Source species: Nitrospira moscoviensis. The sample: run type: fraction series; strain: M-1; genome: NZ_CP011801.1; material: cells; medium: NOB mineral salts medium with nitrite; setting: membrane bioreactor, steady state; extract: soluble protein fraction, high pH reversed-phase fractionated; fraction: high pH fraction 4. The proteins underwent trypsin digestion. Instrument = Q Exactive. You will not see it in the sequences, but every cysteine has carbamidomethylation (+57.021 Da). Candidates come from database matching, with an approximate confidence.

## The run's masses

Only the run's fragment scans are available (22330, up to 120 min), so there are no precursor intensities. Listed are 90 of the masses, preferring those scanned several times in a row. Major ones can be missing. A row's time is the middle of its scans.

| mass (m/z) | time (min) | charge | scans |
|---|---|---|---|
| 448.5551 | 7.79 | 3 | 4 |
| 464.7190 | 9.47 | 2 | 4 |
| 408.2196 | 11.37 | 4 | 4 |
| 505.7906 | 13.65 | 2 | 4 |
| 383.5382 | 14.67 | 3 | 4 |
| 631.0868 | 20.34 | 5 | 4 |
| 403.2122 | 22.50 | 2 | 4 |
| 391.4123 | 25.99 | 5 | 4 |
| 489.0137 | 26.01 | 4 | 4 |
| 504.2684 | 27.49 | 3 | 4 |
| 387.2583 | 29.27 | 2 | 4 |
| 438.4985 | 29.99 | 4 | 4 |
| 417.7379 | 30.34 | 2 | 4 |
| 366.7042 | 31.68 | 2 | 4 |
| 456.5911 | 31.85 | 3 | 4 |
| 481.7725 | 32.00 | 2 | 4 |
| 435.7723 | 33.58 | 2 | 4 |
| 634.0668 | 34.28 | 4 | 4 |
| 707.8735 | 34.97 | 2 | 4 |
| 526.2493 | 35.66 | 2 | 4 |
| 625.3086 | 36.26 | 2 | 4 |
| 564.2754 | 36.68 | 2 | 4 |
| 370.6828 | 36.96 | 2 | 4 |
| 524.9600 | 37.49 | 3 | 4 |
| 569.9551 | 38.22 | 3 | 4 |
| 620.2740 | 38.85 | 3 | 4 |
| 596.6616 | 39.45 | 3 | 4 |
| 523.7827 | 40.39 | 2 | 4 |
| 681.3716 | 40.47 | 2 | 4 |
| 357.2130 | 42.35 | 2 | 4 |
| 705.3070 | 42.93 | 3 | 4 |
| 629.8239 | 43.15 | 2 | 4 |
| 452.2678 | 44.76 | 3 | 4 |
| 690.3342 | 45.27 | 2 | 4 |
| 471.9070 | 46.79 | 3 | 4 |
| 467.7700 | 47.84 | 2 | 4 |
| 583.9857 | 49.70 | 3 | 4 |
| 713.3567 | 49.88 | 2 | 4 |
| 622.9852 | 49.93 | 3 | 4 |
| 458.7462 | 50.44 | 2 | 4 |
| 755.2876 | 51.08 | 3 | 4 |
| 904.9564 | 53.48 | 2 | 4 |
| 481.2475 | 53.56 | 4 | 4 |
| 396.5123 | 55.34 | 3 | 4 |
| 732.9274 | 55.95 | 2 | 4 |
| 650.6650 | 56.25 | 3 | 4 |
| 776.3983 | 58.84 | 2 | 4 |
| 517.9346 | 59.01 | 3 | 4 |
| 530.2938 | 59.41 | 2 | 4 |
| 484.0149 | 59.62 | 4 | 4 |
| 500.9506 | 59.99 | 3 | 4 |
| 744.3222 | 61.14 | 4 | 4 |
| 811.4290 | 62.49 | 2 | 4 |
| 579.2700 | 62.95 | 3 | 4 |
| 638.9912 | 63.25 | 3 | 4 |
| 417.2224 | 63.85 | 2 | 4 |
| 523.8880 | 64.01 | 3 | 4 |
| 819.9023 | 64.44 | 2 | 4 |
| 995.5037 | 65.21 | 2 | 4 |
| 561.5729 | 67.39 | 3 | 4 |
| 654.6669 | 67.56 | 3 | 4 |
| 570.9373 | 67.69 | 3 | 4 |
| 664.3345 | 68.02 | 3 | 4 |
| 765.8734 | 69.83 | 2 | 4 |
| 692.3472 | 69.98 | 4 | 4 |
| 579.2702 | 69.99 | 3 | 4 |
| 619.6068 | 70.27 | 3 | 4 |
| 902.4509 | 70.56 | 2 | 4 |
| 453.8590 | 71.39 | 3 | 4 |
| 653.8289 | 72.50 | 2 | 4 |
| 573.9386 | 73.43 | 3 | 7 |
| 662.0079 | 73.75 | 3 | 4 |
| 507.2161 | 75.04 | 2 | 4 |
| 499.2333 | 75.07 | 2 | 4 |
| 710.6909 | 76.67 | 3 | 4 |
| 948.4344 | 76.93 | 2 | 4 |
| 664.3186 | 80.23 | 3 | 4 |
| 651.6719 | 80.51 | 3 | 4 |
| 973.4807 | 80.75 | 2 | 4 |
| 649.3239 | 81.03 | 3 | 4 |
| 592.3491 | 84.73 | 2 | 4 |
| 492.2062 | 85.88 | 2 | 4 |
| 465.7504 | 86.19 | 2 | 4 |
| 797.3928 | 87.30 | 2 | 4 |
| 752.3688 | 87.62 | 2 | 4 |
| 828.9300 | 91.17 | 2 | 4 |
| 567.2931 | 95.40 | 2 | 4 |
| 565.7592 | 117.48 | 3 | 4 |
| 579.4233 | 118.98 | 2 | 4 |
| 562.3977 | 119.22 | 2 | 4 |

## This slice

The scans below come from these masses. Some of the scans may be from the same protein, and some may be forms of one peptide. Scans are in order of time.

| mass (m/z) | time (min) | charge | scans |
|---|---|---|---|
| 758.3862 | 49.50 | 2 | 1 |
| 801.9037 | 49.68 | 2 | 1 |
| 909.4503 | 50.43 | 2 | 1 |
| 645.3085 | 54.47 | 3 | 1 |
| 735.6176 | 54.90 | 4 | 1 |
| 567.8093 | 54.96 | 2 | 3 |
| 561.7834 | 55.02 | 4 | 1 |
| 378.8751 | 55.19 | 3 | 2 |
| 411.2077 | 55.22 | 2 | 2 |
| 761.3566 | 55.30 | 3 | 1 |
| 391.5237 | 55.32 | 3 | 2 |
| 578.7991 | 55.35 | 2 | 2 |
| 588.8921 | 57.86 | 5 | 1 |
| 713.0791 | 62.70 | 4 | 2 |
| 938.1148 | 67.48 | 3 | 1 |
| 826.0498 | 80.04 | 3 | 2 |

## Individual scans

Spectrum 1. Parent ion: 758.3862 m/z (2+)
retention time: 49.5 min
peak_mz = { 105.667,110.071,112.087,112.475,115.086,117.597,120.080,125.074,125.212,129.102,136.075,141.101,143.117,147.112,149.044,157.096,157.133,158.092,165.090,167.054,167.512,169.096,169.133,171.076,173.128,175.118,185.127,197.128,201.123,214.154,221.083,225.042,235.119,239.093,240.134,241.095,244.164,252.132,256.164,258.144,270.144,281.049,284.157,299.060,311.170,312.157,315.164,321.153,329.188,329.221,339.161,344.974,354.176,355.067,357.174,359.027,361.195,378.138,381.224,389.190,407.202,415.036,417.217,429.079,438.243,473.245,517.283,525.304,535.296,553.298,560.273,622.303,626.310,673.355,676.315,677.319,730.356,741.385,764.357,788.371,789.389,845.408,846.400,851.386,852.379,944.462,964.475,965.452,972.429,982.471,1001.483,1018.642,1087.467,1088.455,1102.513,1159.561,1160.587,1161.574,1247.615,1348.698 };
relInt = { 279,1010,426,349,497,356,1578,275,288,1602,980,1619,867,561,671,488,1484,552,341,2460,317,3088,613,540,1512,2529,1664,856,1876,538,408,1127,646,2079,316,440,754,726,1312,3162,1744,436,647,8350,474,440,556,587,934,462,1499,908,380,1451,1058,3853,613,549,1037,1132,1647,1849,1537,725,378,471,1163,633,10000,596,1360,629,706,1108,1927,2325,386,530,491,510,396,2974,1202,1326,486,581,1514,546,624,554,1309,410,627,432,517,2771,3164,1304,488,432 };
Fragment assignments: y1 175.118, y3 329.188, y5 473.245, y6 560.273, y7 673.355, y8 788.371, y9 845.408, y10 944.462, y11 1001.483, y13 1159.561, b2 201.123, b3 258.144, y1-NH3 158.092, b3-H2O 240.134, a2 173.128, imm R-NH3 112.087
Rank 1: SLGVGTGVGDISGSPGR
How sure: 0.99

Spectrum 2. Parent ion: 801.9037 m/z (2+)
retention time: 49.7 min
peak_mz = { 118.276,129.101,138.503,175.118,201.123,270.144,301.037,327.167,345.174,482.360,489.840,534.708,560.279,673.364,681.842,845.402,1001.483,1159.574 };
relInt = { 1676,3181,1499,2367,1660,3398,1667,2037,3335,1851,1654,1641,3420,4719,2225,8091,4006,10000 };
Against scan 1, the neutral mass is about 87.03 Da heavier. Shared peaks include that scan's y1, y6, y7, y9, y11 and y13. Shifted by that mass: that scan's b3 to 345.174 (b4 here).
Fragment assignments: y1 175.118, y6 560.279, y7 673.364, y9 845.402, y11 1001.483, y13 1159.574, b4 345.174, b3-H2O 270.144, b4-H2O 327.167, internal SL 201.123
Rank 1: SSLGVGTGVGDISGSPGR
How sure: 0.90

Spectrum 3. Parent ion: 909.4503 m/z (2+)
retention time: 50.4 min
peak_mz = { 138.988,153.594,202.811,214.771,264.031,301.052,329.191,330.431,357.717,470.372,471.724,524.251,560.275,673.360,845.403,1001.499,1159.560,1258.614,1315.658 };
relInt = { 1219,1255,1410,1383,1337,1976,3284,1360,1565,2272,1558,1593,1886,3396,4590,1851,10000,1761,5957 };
Against scan 2, the neutral mass is about 215.09 Da heavier. Recurring here: scan 2's y7, y9, y11 and y13. Shifted by that mass: scan 2's b4 to 560.275 (b7 here).
Fragment assignments: y3 329.191, y7 673.360, y9 845.403, y11 1001.499, y13 1159.560, y15 1315.658, b7 560.275, b15 1258.614
Rank 1: ASGSSLGVGTGVGDISGSPGR
How sure: 0.90

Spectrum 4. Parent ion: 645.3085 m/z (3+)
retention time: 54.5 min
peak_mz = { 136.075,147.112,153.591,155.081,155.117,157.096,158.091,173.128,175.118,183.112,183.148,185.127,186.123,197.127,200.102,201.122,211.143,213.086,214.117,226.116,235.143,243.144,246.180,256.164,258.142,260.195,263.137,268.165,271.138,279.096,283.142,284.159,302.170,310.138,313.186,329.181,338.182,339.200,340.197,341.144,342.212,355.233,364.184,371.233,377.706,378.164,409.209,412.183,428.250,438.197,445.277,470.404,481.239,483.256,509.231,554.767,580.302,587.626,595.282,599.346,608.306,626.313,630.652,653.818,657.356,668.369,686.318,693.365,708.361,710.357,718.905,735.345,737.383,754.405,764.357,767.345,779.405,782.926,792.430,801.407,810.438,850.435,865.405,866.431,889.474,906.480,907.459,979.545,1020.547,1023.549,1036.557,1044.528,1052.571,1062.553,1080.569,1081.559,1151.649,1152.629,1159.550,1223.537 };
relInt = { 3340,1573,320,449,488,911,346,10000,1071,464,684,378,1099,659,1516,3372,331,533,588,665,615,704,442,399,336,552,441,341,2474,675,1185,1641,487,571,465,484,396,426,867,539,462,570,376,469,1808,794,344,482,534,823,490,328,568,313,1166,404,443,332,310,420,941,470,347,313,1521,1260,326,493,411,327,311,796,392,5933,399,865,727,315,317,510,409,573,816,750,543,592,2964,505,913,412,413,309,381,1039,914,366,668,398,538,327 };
Fragment assignments: y1 147.112, y2 260.195, y6 764.357, y7 865.405, y9++ 554.767, y12++ 767.345, b2 201.122, b3 302.170, y7-CH4SO 801.407, y9-CH4SO 1044.528, y10-CH4SO 1159.550, y12-CH4SO++ 735.345, b2-H2O 183.112, b3-H2O 284.159, a2 173.128, internal TVY 364.184, imm Y 136.075
Rank 1: SLTVYFDDKTNM(ox)DQLK
How sure: 0.99

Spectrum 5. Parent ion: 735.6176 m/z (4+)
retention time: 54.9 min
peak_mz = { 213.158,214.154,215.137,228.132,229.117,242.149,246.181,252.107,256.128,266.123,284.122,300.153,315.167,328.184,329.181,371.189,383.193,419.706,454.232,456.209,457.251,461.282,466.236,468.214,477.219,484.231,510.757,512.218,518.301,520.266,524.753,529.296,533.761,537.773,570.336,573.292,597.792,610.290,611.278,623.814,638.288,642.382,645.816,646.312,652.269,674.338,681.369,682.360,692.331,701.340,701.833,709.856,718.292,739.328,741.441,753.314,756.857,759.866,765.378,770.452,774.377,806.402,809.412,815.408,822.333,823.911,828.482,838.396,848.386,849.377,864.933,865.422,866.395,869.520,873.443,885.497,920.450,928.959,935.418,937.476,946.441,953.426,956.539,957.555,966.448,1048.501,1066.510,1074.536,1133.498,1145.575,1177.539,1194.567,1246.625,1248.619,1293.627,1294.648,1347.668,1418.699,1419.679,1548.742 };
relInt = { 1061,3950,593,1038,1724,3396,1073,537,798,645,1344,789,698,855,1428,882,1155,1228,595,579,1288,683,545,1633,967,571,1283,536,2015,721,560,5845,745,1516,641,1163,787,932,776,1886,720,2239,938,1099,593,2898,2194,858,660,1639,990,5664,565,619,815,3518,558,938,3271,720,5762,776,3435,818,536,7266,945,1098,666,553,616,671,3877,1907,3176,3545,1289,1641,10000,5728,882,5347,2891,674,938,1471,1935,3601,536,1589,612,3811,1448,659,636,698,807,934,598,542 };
Fragment assignments: y4 461.282, y5 518.301, y6 681.369, y7 809.412, y8 937.476, y9 1074.536, y9++ 537.773, y10 1145.575, y10++ 573.292, y11 1246.625, y11++ 623.814, y12 1347.668, y12++ 674.338, y13 1418.699, y13++ 709.856, y14++ 774.377, y15++ 823.911, y16++ 873.443, y22+++ 806.402, b2 215.137, b3 329.181, b4 466.236, b6 638.288, b7 753.314, b8 866.395, b9 953.426, b9++ 477.219, b10 1066.510, b10++ 533.761, b11 1194.567, b11++ 597.792, b12 1293.627, y8-NH3 920.450, y13-NH3++ 701.340, y14-H2O++ 765.378, y15-NH3++ 815.408, y16-NH3++ 864.933, y17-NH3++ 928.959, b8-H2O 848.386, b8-NH3 849.377, b9-H2O 935.418, b9-H2O++ 468.214, b10-H2O 1048.501, b10-H2O++ 524.753, b11-NH3 1177.539, a6 610.290, a8 838.396, internal LQ-CO 214.154, internal LN 228.132, internal DI 229.117, internal LQ 242.149, internal NH 252.107, internal HQ 266.123, internal VEA 300.153, internal VVE 328.184
Rank 1: TLNHGDDISLQVVEATTAHQQYGTGRK
How sure: 0.99
Likely co-fragmented peptide: SDANTIVTVLPGQR (2+), giving y4 457.251, y5 570.336, y7 770.452, y8 869.520

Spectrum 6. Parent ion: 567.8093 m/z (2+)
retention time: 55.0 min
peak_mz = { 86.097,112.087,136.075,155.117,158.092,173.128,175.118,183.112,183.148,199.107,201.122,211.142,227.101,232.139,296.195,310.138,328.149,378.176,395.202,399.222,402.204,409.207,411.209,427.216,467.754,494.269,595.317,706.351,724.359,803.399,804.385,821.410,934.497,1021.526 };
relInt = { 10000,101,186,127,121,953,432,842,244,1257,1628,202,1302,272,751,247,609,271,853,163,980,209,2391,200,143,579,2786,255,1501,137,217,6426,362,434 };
Fragment assignments: y1 175.118, y2 232.139, y3 395.202, y4 494.269, y5 595.317, y6 724.359, y7 821.410, y7++ 411.209, y8 934.497, y8++ 467.754, y9 1021.526, b2 201.122, y1-NH3 158.092, y3-NH3 378.176, y6-H2O 706.351, y7-H2O 803.399, y7-NH3 804.385, y7-H2O++ 402.204, b2-H2O 183.112, b3-H2O 296.195, a2 173.128, internal LP-CO 183.148, internal PE-CO 199.107, internal LP 211.142, internal PE 227.101, internal PET-H2O 310.138, internal PET 328.149, internal SLPE 427.216, imm L/I 86.097, imm R-NH3 112.087, imm Y 136.075
Rank 1: LSLPETVYGR
How sure: 0.99

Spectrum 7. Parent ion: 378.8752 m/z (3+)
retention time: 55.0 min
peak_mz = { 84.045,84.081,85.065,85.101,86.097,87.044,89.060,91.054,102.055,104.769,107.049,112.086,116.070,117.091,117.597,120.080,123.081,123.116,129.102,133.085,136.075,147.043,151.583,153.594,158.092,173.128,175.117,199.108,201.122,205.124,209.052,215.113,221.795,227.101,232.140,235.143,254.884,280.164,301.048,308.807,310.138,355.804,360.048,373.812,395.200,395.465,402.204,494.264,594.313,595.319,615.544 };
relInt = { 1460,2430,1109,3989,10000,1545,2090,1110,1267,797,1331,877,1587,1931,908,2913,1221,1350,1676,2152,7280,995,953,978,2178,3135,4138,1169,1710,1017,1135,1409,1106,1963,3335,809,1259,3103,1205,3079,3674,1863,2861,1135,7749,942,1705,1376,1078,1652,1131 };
Same neutral mass as scan 6, in a different charge state and at about the same time. Recurring here: scan 6's b2, y1, y2, y3, y4 and y5.
Fragment assignments: y1 175.117, y2 232.140, y3 395.200, y4 494.264, y5 595.319, b2 201.122, y1-NH3 158.092, y2-NH3 215.113, y7-H2O++ 402.204, a2 173.128, internal PE-CO 199.108, internal PE 227.101, imm E-H2O 84.045, imm L/I 86.097, imm E 102.055, imm R-NH3 112.086, imm Y 136.075
Rank 1: LSLPETVYGR
How sure: 0.99

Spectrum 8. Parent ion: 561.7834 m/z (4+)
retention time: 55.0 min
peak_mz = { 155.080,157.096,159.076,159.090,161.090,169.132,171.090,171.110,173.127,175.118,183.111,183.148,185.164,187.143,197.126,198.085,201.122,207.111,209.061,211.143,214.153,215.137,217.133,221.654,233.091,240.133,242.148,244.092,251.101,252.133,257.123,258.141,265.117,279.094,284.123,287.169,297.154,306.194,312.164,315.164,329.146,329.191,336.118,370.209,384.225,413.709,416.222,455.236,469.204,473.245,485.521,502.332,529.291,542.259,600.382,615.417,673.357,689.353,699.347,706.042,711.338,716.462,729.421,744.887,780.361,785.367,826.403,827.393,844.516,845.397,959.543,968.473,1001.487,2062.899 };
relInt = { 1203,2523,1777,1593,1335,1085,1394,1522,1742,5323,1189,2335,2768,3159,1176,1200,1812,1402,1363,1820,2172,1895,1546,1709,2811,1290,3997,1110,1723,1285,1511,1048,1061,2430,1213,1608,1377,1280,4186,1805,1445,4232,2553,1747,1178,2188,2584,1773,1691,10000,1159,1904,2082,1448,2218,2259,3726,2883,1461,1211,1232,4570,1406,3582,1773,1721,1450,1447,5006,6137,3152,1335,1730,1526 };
Against scan 3, the neutral mass is about 426.22 Da heavier. Recurring here: scan 3's y3, y7, y9 and y11.
Fragment assignments: y1 175.118, y3 329.191, y4 416.222, y5 473.245, y7 673.357, y9 845.397, y11 1001.487, b2 242.148, b3 370.209, y3-NH3 312.164, y5-H2O 455.236, y6-H2O 542.259, y9-H2O 827.393, b8-H2O 711.338, b11-H2O 968.473, a2 214.153, internal SLG-H2O 240.133, internal QGA 257.123, internal SLG 258.141, internal GVGT 315.164, internal GVGD 329.146
Rank 1: LQQGASGSSLGVGTGVGDISGSPGR
How sure: 0.90
Likely co-fragmented peptide: YDGATILLTR (2+), giving b2 279.094, b3 336.118, y4 502.332, y5 615.417, y6 716.462, y8 844.516, y9 959.543

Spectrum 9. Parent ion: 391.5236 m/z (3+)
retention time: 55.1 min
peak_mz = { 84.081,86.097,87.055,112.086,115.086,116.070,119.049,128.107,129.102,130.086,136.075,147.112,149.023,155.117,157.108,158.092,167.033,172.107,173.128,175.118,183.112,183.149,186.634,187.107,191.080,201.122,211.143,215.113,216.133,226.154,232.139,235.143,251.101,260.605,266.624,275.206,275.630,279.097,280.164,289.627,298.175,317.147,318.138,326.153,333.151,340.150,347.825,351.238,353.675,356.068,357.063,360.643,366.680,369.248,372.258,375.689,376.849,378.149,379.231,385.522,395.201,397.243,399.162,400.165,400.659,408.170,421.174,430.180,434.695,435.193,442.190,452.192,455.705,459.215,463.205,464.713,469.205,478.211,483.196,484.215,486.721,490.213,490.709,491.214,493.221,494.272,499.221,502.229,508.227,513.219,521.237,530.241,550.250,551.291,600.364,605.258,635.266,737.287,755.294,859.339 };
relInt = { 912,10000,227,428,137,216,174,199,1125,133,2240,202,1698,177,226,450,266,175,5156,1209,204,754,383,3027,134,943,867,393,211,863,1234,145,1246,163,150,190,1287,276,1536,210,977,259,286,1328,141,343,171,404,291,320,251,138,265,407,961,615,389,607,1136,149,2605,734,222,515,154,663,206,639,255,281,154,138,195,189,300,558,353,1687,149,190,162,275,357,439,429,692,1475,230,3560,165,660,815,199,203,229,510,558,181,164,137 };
Against scan 6, this peptide measures about 37.94 Da heavier. The peaks in common include that scan's b2, y1, y2, y3 and y4. Moved by the same mass, divided by the ion's charge: scan 6's y7++ to 430.180, y8++ to 486.721.
Fragment assignments: y1 175.118, y2 232.139, y3 395.201, y4 494.272, y7++ 430.180, y8++ 486.721, y9++ 530.241, b2 201.122, y1-H2O 157.108, y1-NH3 158.092, y2-NH3 215.113, y7-H2O++ 421.174, y8-NH3++ 478.211, y9-H2O++ 521.237, b2-H2O 183.112, a2 173.128, parent-H2O+++ 385.522, internal LP-CO 183.149, internal LP 211.143, internal SLP-H2O 280.164, internal SLP 298.175, imm L/I 86.097, imm R-NH3 112.086, imm Y 136.075
Rank 1: LSLPETVYGR with a calcium ion in place of two protons (+37.947 Da); the site is not settled
How sure: 0.90

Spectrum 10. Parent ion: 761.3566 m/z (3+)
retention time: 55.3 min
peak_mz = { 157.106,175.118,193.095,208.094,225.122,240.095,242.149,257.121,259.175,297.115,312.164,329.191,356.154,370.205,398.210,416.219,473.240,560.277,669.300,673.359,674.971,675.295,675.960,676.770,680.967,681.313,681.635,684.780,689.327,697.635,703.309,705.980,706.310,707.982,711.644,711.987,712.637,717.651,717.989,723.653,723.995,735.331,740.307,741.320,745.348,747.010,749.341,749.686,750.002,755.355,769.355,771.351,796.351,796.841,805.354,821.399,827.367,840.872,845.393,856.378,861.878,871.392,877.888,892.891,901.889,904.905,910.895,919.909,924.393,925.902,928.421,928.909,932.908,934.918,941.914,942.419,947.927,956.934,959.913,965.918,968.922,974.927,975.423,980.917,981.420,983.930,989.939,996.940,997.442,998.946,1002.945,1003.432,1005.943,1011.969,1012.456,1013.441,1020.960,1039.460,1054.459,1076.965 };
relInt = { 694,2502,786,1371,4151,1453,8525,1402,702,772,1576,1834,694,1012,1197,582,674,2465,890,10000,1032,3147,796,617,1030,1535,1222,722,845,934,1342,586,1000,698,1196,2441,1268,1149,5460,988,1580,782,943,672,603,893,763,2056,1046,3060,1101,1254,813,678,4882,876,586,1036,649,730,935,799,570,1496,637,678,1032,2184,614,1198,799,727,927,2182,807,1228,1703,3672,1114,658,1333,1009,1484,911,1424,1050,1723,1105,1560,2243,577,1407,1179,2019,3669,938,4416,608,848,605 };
Fragment assignments: y1 175.118, y3 329.191, y4 416.219, y5 473.240, y6 560.277, y7 673.359, y20++ 892.891, y21++ 928.421, y22++ 956.934, y23++ 1020.960, b2 242.149, b3 370.205, y1-H2O 157.106, y3-NH3 312.164, y4-H2O 398.210, y19-NH3++ 840.872, y21-NH3++ 919.909, y22-H2O++ 947.927, y23-H2O++ 1011.969, y23-NH3++ 1012.456, b2-NH3 225.122, parent-H2O+++ 755.355, internal QGA 257.121
Rank 1: LQQGASGSSLGVGTGVGDISGSPGR with a calcium ion in place of two protons (+37.947 Da); the site is not settled
How sure: 0.40

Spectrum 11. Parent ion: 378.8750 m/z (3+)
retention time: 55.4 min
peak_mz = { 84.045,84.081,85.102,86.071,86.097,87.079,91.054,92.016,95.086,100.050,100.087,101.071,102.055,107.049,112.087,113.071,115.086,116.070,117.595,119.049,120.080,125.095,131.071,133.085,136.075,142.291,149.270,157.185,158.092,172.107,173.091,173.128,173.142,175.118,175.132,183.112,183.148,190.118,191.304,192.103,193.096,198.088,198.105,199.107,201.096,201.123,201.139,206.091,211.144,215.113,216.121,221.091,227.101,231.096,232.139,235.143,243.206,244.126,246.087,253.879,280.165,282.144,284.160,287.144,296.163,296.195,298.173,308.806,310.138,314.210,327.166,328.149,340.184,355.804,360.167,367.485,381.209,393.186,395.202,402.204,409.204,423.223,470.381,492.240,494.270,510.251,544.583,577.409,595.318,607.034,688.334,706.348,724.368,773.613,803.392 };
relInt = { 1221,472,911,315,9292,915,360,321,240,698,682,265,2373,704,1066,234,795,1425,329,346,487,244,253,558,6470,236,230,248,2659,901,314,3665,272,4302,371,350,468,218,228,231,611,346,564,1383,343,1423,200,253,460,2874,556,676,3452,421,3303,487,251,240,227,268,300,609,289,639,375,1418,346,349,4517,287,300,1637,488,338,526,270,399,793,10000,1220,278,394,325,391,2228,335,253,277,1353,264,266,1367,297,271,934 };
The same precursor as scan 7 and at about the same time. Recurring here: that scan's b2, y1, y2, y3, y4 and y5.
Fragment assignments: y1 175.118, y2 232.139, y3 395.202, y3++ 198.105, y4 494.270, y5 595.318, y6 724.368, b2 201.123, b3 314.210, y1-NH3 158.092, y2-NH3 215.113, y6-H2O 706.348, y7-H2O 803.392, y7-H2O++ 402.204, b2-H2O 183.112, b3-H2O 296.195, a2 173.128, internal LP-CO 183.148, internal YG-CO 193.096, internal PE-CO 199.107, internal LP 211.144, internal YG 221.091, internal PE 227.101, internal ET 231.096, internal SLP-H2O 280.165, internal SLP 298.173, internal PET-H2O 310.138, internal PET 328.149, internal LPE 340.184, imm E-H2O 84.045, imm L/I 86.097, imm E 102.055, imm R-NH3 112.087, imm Y 136.075
Rank 1: LSLPETVYGR
How sure: 0.99

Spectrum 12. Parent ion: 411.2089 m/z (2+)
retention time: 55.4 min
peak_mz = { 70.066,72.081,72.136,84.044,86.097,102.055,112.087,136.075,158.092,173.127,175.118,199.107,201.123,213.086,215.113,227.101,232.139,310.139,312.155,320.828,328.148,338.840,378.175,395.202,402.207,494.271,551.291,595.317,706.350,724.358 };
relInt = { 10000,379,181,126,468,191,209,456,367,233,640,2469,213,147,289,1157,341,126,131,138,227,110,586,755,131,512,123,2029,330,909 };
Compared with scan 11, the neutral mass is about 313.20 Da lighter. The peaks in common include that scan's y1, y2, y3, y4, y5 and y6.
Fragment assignments: y1 175.118, y2 232.139, y3 395.202, y4 494.271, y5 595.317, y6 724.358, b2 227.101, b3 328.148, y1-NH3 158.092, y2-NH3 215.113, y3-NH3 378.175, y6-H2O 706.350, b3-H2O 310.139, a2 199.107, parent-H2O++ 402.207, internal TV-CO 173.127, internal TV 201.123, imm P 70.066, imm V 72.081, imm E-H2O 84.044, imm E 102.055, imm R-NH3 112.087, imm Y 136.075
Rank 1: PETVYGR
How sure: 0.99

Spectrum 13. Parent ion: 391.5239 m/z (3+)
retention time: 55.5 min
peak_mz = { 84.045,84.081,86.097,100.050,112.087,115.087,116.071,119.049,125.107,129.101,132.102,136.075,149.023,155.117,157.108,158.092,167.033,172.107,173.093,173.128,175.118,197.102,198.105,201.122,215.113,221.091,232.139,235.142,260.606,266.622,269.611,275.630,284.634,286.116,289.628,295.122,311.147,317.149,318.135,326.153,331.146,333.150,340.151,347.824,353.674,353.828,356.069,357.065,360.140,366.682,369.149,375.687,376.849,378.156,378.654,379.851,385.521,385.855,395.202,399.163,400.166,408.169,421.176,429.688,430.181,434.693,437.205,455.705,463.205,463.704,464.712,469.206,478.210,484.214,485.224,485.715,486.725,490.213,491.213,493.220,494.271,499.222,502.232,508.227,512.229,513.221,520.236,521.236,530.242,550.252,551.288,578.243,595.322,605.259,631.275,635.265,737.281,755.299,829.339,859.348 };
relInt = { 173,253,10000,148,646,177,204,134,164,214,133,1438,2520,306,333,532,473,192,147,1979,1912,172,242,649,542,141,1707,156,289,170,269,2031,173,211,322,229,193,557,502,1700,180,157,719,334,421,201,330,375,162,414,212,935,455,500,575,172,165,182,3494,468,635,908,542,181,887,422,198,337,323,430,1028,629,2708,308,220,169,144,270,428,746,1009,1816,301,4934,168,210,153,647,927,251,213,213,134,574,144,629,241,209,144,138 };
Same precursor as scan 9 and at about the same time. The peaks in common include scan 9's b2, y1, y2, y3, y4, y7++, y8++ and y9++.
Fragment assignments: y1 175.118, y2 232.139, y3 395.202, y3++ 198.105, y4 494.271, y5 595.322, y7 859.348, y7++ 430.181, y8++ 486.725, y9++ 530.242, y9+++ 353.828, b2 201.122, b5 578.243, y1-H2O 157.108, y1-NH3 158.092, y2-NH3 215.113, y7-H2O++ 421.176, y8-NH3++ 478.210, y9-H2O++ 521.236, a2 173.128, a5 550.252, parent-H2O+++ 385.521, parent-NH3+++ 385.855, internal YG 221.091, imm L/I 86.097, imm R-NH3 112.087, imm Y 136.075
Rank 1: LSLPETVYGR and a calcium ion in place of two protons (+37.947 Da), position not fixed by the fragments
How sure: 0.90

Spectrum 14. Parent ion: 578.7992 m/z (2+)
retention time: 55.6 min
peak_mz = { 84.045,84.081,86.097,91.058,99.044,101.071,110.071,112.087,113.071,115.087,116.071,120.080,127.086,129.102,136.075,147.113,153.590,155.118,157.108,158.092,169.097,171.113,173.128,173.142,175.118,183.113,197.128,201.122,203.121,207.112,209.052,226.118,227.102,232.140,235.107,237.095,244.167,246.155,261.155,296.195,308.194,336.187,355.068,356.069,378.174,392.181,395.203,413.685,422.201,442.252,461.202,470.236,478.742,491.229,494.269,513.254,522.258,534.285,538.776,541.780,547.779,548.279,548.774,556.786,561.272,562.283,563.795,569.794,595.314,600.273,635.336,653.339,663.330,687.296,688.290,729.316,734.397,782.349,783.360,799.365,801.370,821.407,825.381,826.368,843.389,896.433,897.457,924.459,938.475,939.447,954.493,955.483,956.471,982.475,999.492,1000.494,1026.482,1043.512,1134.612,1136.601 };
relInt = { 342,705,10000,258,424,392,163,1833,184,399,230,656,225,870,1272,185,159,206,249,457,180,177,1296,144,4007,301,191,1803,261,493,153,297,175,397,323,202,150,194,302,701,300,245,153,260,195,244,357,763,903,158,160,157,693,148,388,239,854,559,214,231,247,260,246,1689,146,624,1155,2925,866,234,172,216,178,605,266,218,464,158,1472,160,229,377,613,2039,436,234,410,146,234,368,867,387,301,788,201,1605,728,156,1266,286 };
Relative to scan 6, the neutral mass is about 21.98 Da heavier. The peaks in common include scan 6's b2, y1, y2, y3, y4 and y5. Shifted by that mass, divided by the ion's charge: that scan's y7 to 843.389, y7++ to 422.201, y8 to 956.471, y8++ to 478.742, y9 to 1043.512.
Fragment assignments: y1 175.118, y2 232.140, y3 395.203, y4 494.269, y5 595.314, y7 843.389, y7++ 422.201, y8 956.471, y8++ 478.742, y9 1043.512, y9++ 522.258, b2 201.122, b5 562.283, b6 663.330, b9 982.475, y1-H2O 157.108, y1-NH3 158.092, y3-NH3 378.174, y6-NH3 729.316, y7-H2O 825.381, y7-NH3 826.368, y7-NH3++ 413.685, y8-H2O 938.475, y8-NH3 939.447, y9-NH3 1026.482, y9-H2O++ 513.254, b2-H2O 183.113, b3-H2O 296.195, a2 173.128, a5 534.285, a6 635.336, a9 954.493, parent-H2O++ 569.794, imm L/I 86.097, imm R-NH3 112.087, imm Y 136.075
Rank 1: LSLPETVYGR with a sodium ion in place of a proton (+21.982 Da) (unlocalised)
How sure: 0.90

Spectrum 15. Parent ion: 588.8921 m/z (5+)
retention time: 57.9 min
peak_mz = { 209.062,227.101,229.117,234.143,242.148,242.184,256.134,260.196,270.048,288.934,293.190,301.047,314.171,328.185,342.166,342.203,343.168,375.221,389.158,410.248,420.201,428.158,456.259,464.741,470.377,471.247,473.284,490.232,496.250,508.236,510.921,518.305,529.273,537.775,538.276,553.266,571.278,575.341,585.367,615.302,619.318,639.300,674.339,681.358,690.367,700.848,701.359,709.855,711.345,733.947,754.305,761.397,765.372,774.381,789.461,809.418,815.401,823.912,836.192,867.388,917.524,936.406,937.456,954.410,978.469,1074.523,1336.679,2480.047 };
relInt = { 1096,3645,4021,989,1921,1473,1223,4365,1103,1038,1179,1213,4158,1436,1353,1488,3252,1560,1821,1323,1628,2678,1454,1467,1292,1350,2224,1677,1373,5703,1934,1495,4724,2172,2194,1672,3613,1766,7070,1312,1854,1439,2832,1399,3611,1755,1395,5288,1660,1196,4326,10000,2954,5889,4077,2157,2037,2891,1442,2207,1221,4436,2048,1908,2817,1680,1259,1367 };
Relative to scan 5, the neutral mass is about 0.98 Da heavier. Shared peaks include that scan's y6, y7, y9, y9++, y12++, y13++, y14++ and y15++. Shifted by that mass: scan 5's b7 to 754.305, b8 to 867.388, b9 to 954.410.
Fragment assignments: y5 518.305, y6 681.358, y7 809.418, y9 1074.523, y9++ 537.775, y12++ 674.339, y13++ 709.855, y14++ 774.381, y15++ 823.912, b7 754.305, b8 867.388, b9 954.410, b20+++ 711.345, y11-NH3++ 615.302, y13-H2O++ 700.848, y13-NH3++ 701.359, y14-H2O++ 765.372, y15-NH3++ 815.401, b9-H2O 936.406, b12-NH3++ 639.300, internal VVE 328.185, y9++ 13C 538.276
Rank 1: TLN(deam)HGDDISLQVVEATTAHQQYGTGRK
How sure: 0.80

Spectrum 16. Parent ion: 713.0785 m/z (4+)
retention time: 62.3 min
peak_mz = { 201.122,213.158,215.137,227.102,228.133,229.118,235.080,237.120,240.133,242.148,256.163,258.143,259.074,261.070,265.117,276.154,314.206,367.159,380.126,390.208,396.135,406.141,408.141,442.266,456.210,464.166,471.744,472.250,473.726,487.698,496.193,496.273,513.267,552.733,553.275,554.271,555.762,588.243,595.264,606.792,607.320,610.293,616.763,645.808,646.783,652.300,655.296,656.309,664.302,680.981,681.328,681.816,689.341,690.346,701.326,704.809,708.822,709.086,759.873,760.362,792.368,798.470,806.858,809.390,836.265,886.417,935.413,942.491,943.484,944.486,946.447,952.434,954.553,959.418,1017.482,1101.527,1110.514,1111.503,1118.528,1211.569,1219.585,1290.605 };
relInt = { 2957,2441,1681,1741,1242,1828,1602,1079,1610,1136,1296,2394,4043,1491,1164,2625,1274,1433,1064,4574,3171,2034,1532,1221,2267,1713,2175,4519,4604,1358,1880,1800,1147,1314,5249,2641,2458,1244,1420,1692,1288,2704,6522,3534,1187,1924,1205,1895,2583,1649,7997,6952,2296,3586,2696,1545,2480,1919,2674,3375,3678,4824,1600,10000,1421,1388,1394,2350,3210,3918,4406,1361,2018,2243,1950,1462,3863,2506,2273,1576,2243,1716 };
Fragment assignments: y4 390.208, y5 553.275, y6 681.328, y7 809.390, y8 946.447, y8++ 473.726, y9 1017.482, y10 1118.528, y11 1219.585, y11++ 610.293, y12 1290.605, y12++ 645.808, y14++ 759.873, b2 215.137, b7++ 396.135, b9++ 496.193, b10++ 552.733, b11++ 616.763, b18++ 952.434, b19+++ 680.981, y6-NH3 664.302, y7-NH3 792.368, y13-H2O++ 701.326, b15-H2O++ 806.858, parent-NH3++++ 708.822, internal IS 201.122, internal LN 228.133, internal DI 229.118, internal LQ 242.148, internal ISL 314.206, internal ISLQ 442.266
Rank 1: TLNHGDDISLQVVEATTAHQQYGTGR + a calcium ion in place of two protons (+37.947 Da) (site open)
How sure: 0.90

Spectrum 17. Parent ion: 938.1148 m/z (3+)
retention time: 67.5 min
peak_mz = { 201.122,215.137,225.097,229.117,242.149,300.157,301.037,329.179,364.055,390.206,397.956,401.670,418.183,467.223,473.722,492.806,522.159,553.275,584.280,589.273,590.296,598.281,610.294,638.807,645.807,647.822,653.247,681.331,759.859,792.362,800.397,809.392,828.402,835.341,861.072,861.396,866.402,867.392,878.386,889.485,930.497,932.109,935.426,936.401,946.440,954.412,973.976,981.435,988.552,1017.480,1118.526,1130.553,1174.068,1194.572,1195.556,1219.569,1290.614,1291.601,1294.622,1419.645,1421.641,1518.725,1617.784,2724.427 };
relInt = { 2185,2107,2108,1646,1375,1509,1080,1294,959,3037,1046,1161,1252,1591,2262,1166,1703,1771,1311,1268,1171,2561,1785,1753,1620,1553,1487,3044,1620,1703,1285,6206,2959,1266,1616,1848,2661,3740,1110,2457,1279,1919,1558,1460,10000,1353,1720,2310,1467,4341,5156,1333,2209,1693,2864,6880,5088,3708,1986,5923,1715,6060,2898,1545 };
Relative to scan 16, this peptide measures about 36.96 Da lighter. Recurring here: that scan's y8++, y9, y10, y11, y11++, y12, y12++ and y14++. Shifted by that mass, divided by the ion's charge: that scan's b11++ to 598.281.
Fragment assignments: y4 390.206, y5 553.275, y6 681.331, y7 809.392, y8 946.440, y8++ 473.722, y9 1017.480, y10 1118.526, y11 1219.569, y11++ 610.294, y12 1290.614, y12++ 645.807, y13 1419.645, y14 1518.725, y14++ 759.859, y15 1617.784, y23+++ 828.402, b2 215.137, b4 467.223, b8 867.392, b9 954.412, b11 1195.556, b11++ 598.281, b12 1294.622, b12++ 647.822, b21++ 1130.553, y7-NH3 792.362, y15-H2O++ 800.397, b9-H2O 936.401, b11-H2O++ 589.273, b12-H2O++ 638.807, parent-H2O+++ 932.109, internal IS 201.122, internal LN(deam) 229.117, internal LQ 242.149, internal SLQ 329.179
Rank 1: TLN(deam)HGDDISLQVVEATTAHQQYGTGR
How sure: 0.60
Lower-ranked matches: TLNHGDDISLQ(deam)VVEATTAHQQYGTGR (0.15)
Too few site-determining ions to place the modification firmly.

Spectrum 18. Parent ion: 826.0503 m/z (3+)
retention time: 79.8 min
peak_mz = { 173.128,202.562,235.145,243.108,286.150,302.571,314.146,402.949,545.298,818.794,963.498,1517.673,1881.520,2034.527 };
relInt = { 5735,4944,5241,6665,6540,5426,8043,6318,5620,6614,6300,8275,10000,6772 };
Fragment assignments: y12 1517.673, b4 243.108, b5 314.146, a5 286.150
Rank 1: AGGGAMNSLTVYFDDKTNMDQLK
How sure: 0.60

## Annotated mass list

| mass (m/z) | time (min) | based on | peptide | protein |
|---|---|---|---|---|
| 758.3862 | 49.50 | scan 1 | SLGVGTGVGDISGSPGR | Uncharacterized protein (A0A0K2GB67) |
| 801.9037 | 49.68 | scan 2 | SSLGVGTGVGDISGSPGR | Uncharacterized protein (A0A0K2GB67) |
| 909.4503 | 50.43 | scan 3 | ASGSSLGVGTGVGDISGSPGR | Uncharacterized protein (A0A0K2GB67) |
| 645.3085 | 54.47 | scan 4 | SLTVYFDDKTNM(ox)DQLK | Uncharacterized protein (A0A0K2GB67) |
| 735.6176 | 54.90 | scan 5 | TLNHGDDISLQVVEATTAHQQYGTGRK | Uncharacterized protein (A0A0K2GB67) |
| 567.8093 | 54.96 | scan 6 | LSLPETVYGR | Uncharacterized protein (A0A0K2GB67) |
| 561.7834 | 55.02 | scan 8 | LQQGASGSSLGVGTGVGDISGSPGR | Uncharacterized protein (A0A0K2GB67) |
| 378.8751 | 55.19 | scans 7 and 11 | LSLPETVYGR | Uncharacterized protein (A0A0K2GB67) |
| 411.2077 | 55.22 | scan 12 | PETVYGR | Uncharacterized protein (A0A0K2GB67) |
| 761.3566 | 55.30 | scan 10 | LQQGASGSSLGVGTGVGDISGSPGR, carrying a calcium ion in place of two protons (+37.947 Da) at an undetermined site (only a guess) | Uncharacterized protein (A0A0K2GB67), if the peptide is right |
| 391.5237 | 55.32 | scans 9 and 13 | LSLPETVYGR, carrying a calcium ion in place of two protons (+37.947 Da) at an undetermined site | Uncharacterized protein (A0A0K2GB67) |
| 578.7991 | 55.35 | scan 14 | LSLPETVYGR with a sodium ion in place of a proton (+21.982 Da); the site is not settled | Uncharacterized protein (A0A0K2GB67) |
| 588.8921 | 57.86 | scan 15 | TLN(deam)HGDDISLQVVEATTAHQQYGTGRK (uncertain) | Uncharacterized protein (A0A0K2GB67), if the peptide is right |
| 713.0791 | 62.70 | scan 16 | TLNHGDDISLQVVEATTAHQQYGTGR + a calcium ion in place of two protons (+37.947 Da) (site open) | Uncharacterized protein (A0A0K2GB67) |
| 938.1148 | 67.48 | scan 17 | TLN(deam)HGDDISLQVVEATTAHQQYGTGR (uncertain) | Uncharacterized protein (A0A0K2GB67), if the peptide is right |
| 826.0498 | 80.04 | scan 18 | AGGGAMNSLTVYFDDKTNMDQLK (uncertain) | Uncharacterized protein (A0A0K2GB67), if the peptide is right |

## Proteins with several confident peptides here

- Scans 1, 2, 3, 4, 5, 6, 7, 8, 9, 11, 12, 13, 14 and 16: 9 peptides of Uncharacterized protein (NITMOv2_1768, A0A0K2GB67). These scans cover residues 26-50, 63-72 and 104-146 of its 248 residues. Scans 10, 15, 17 and 18 may belong here too.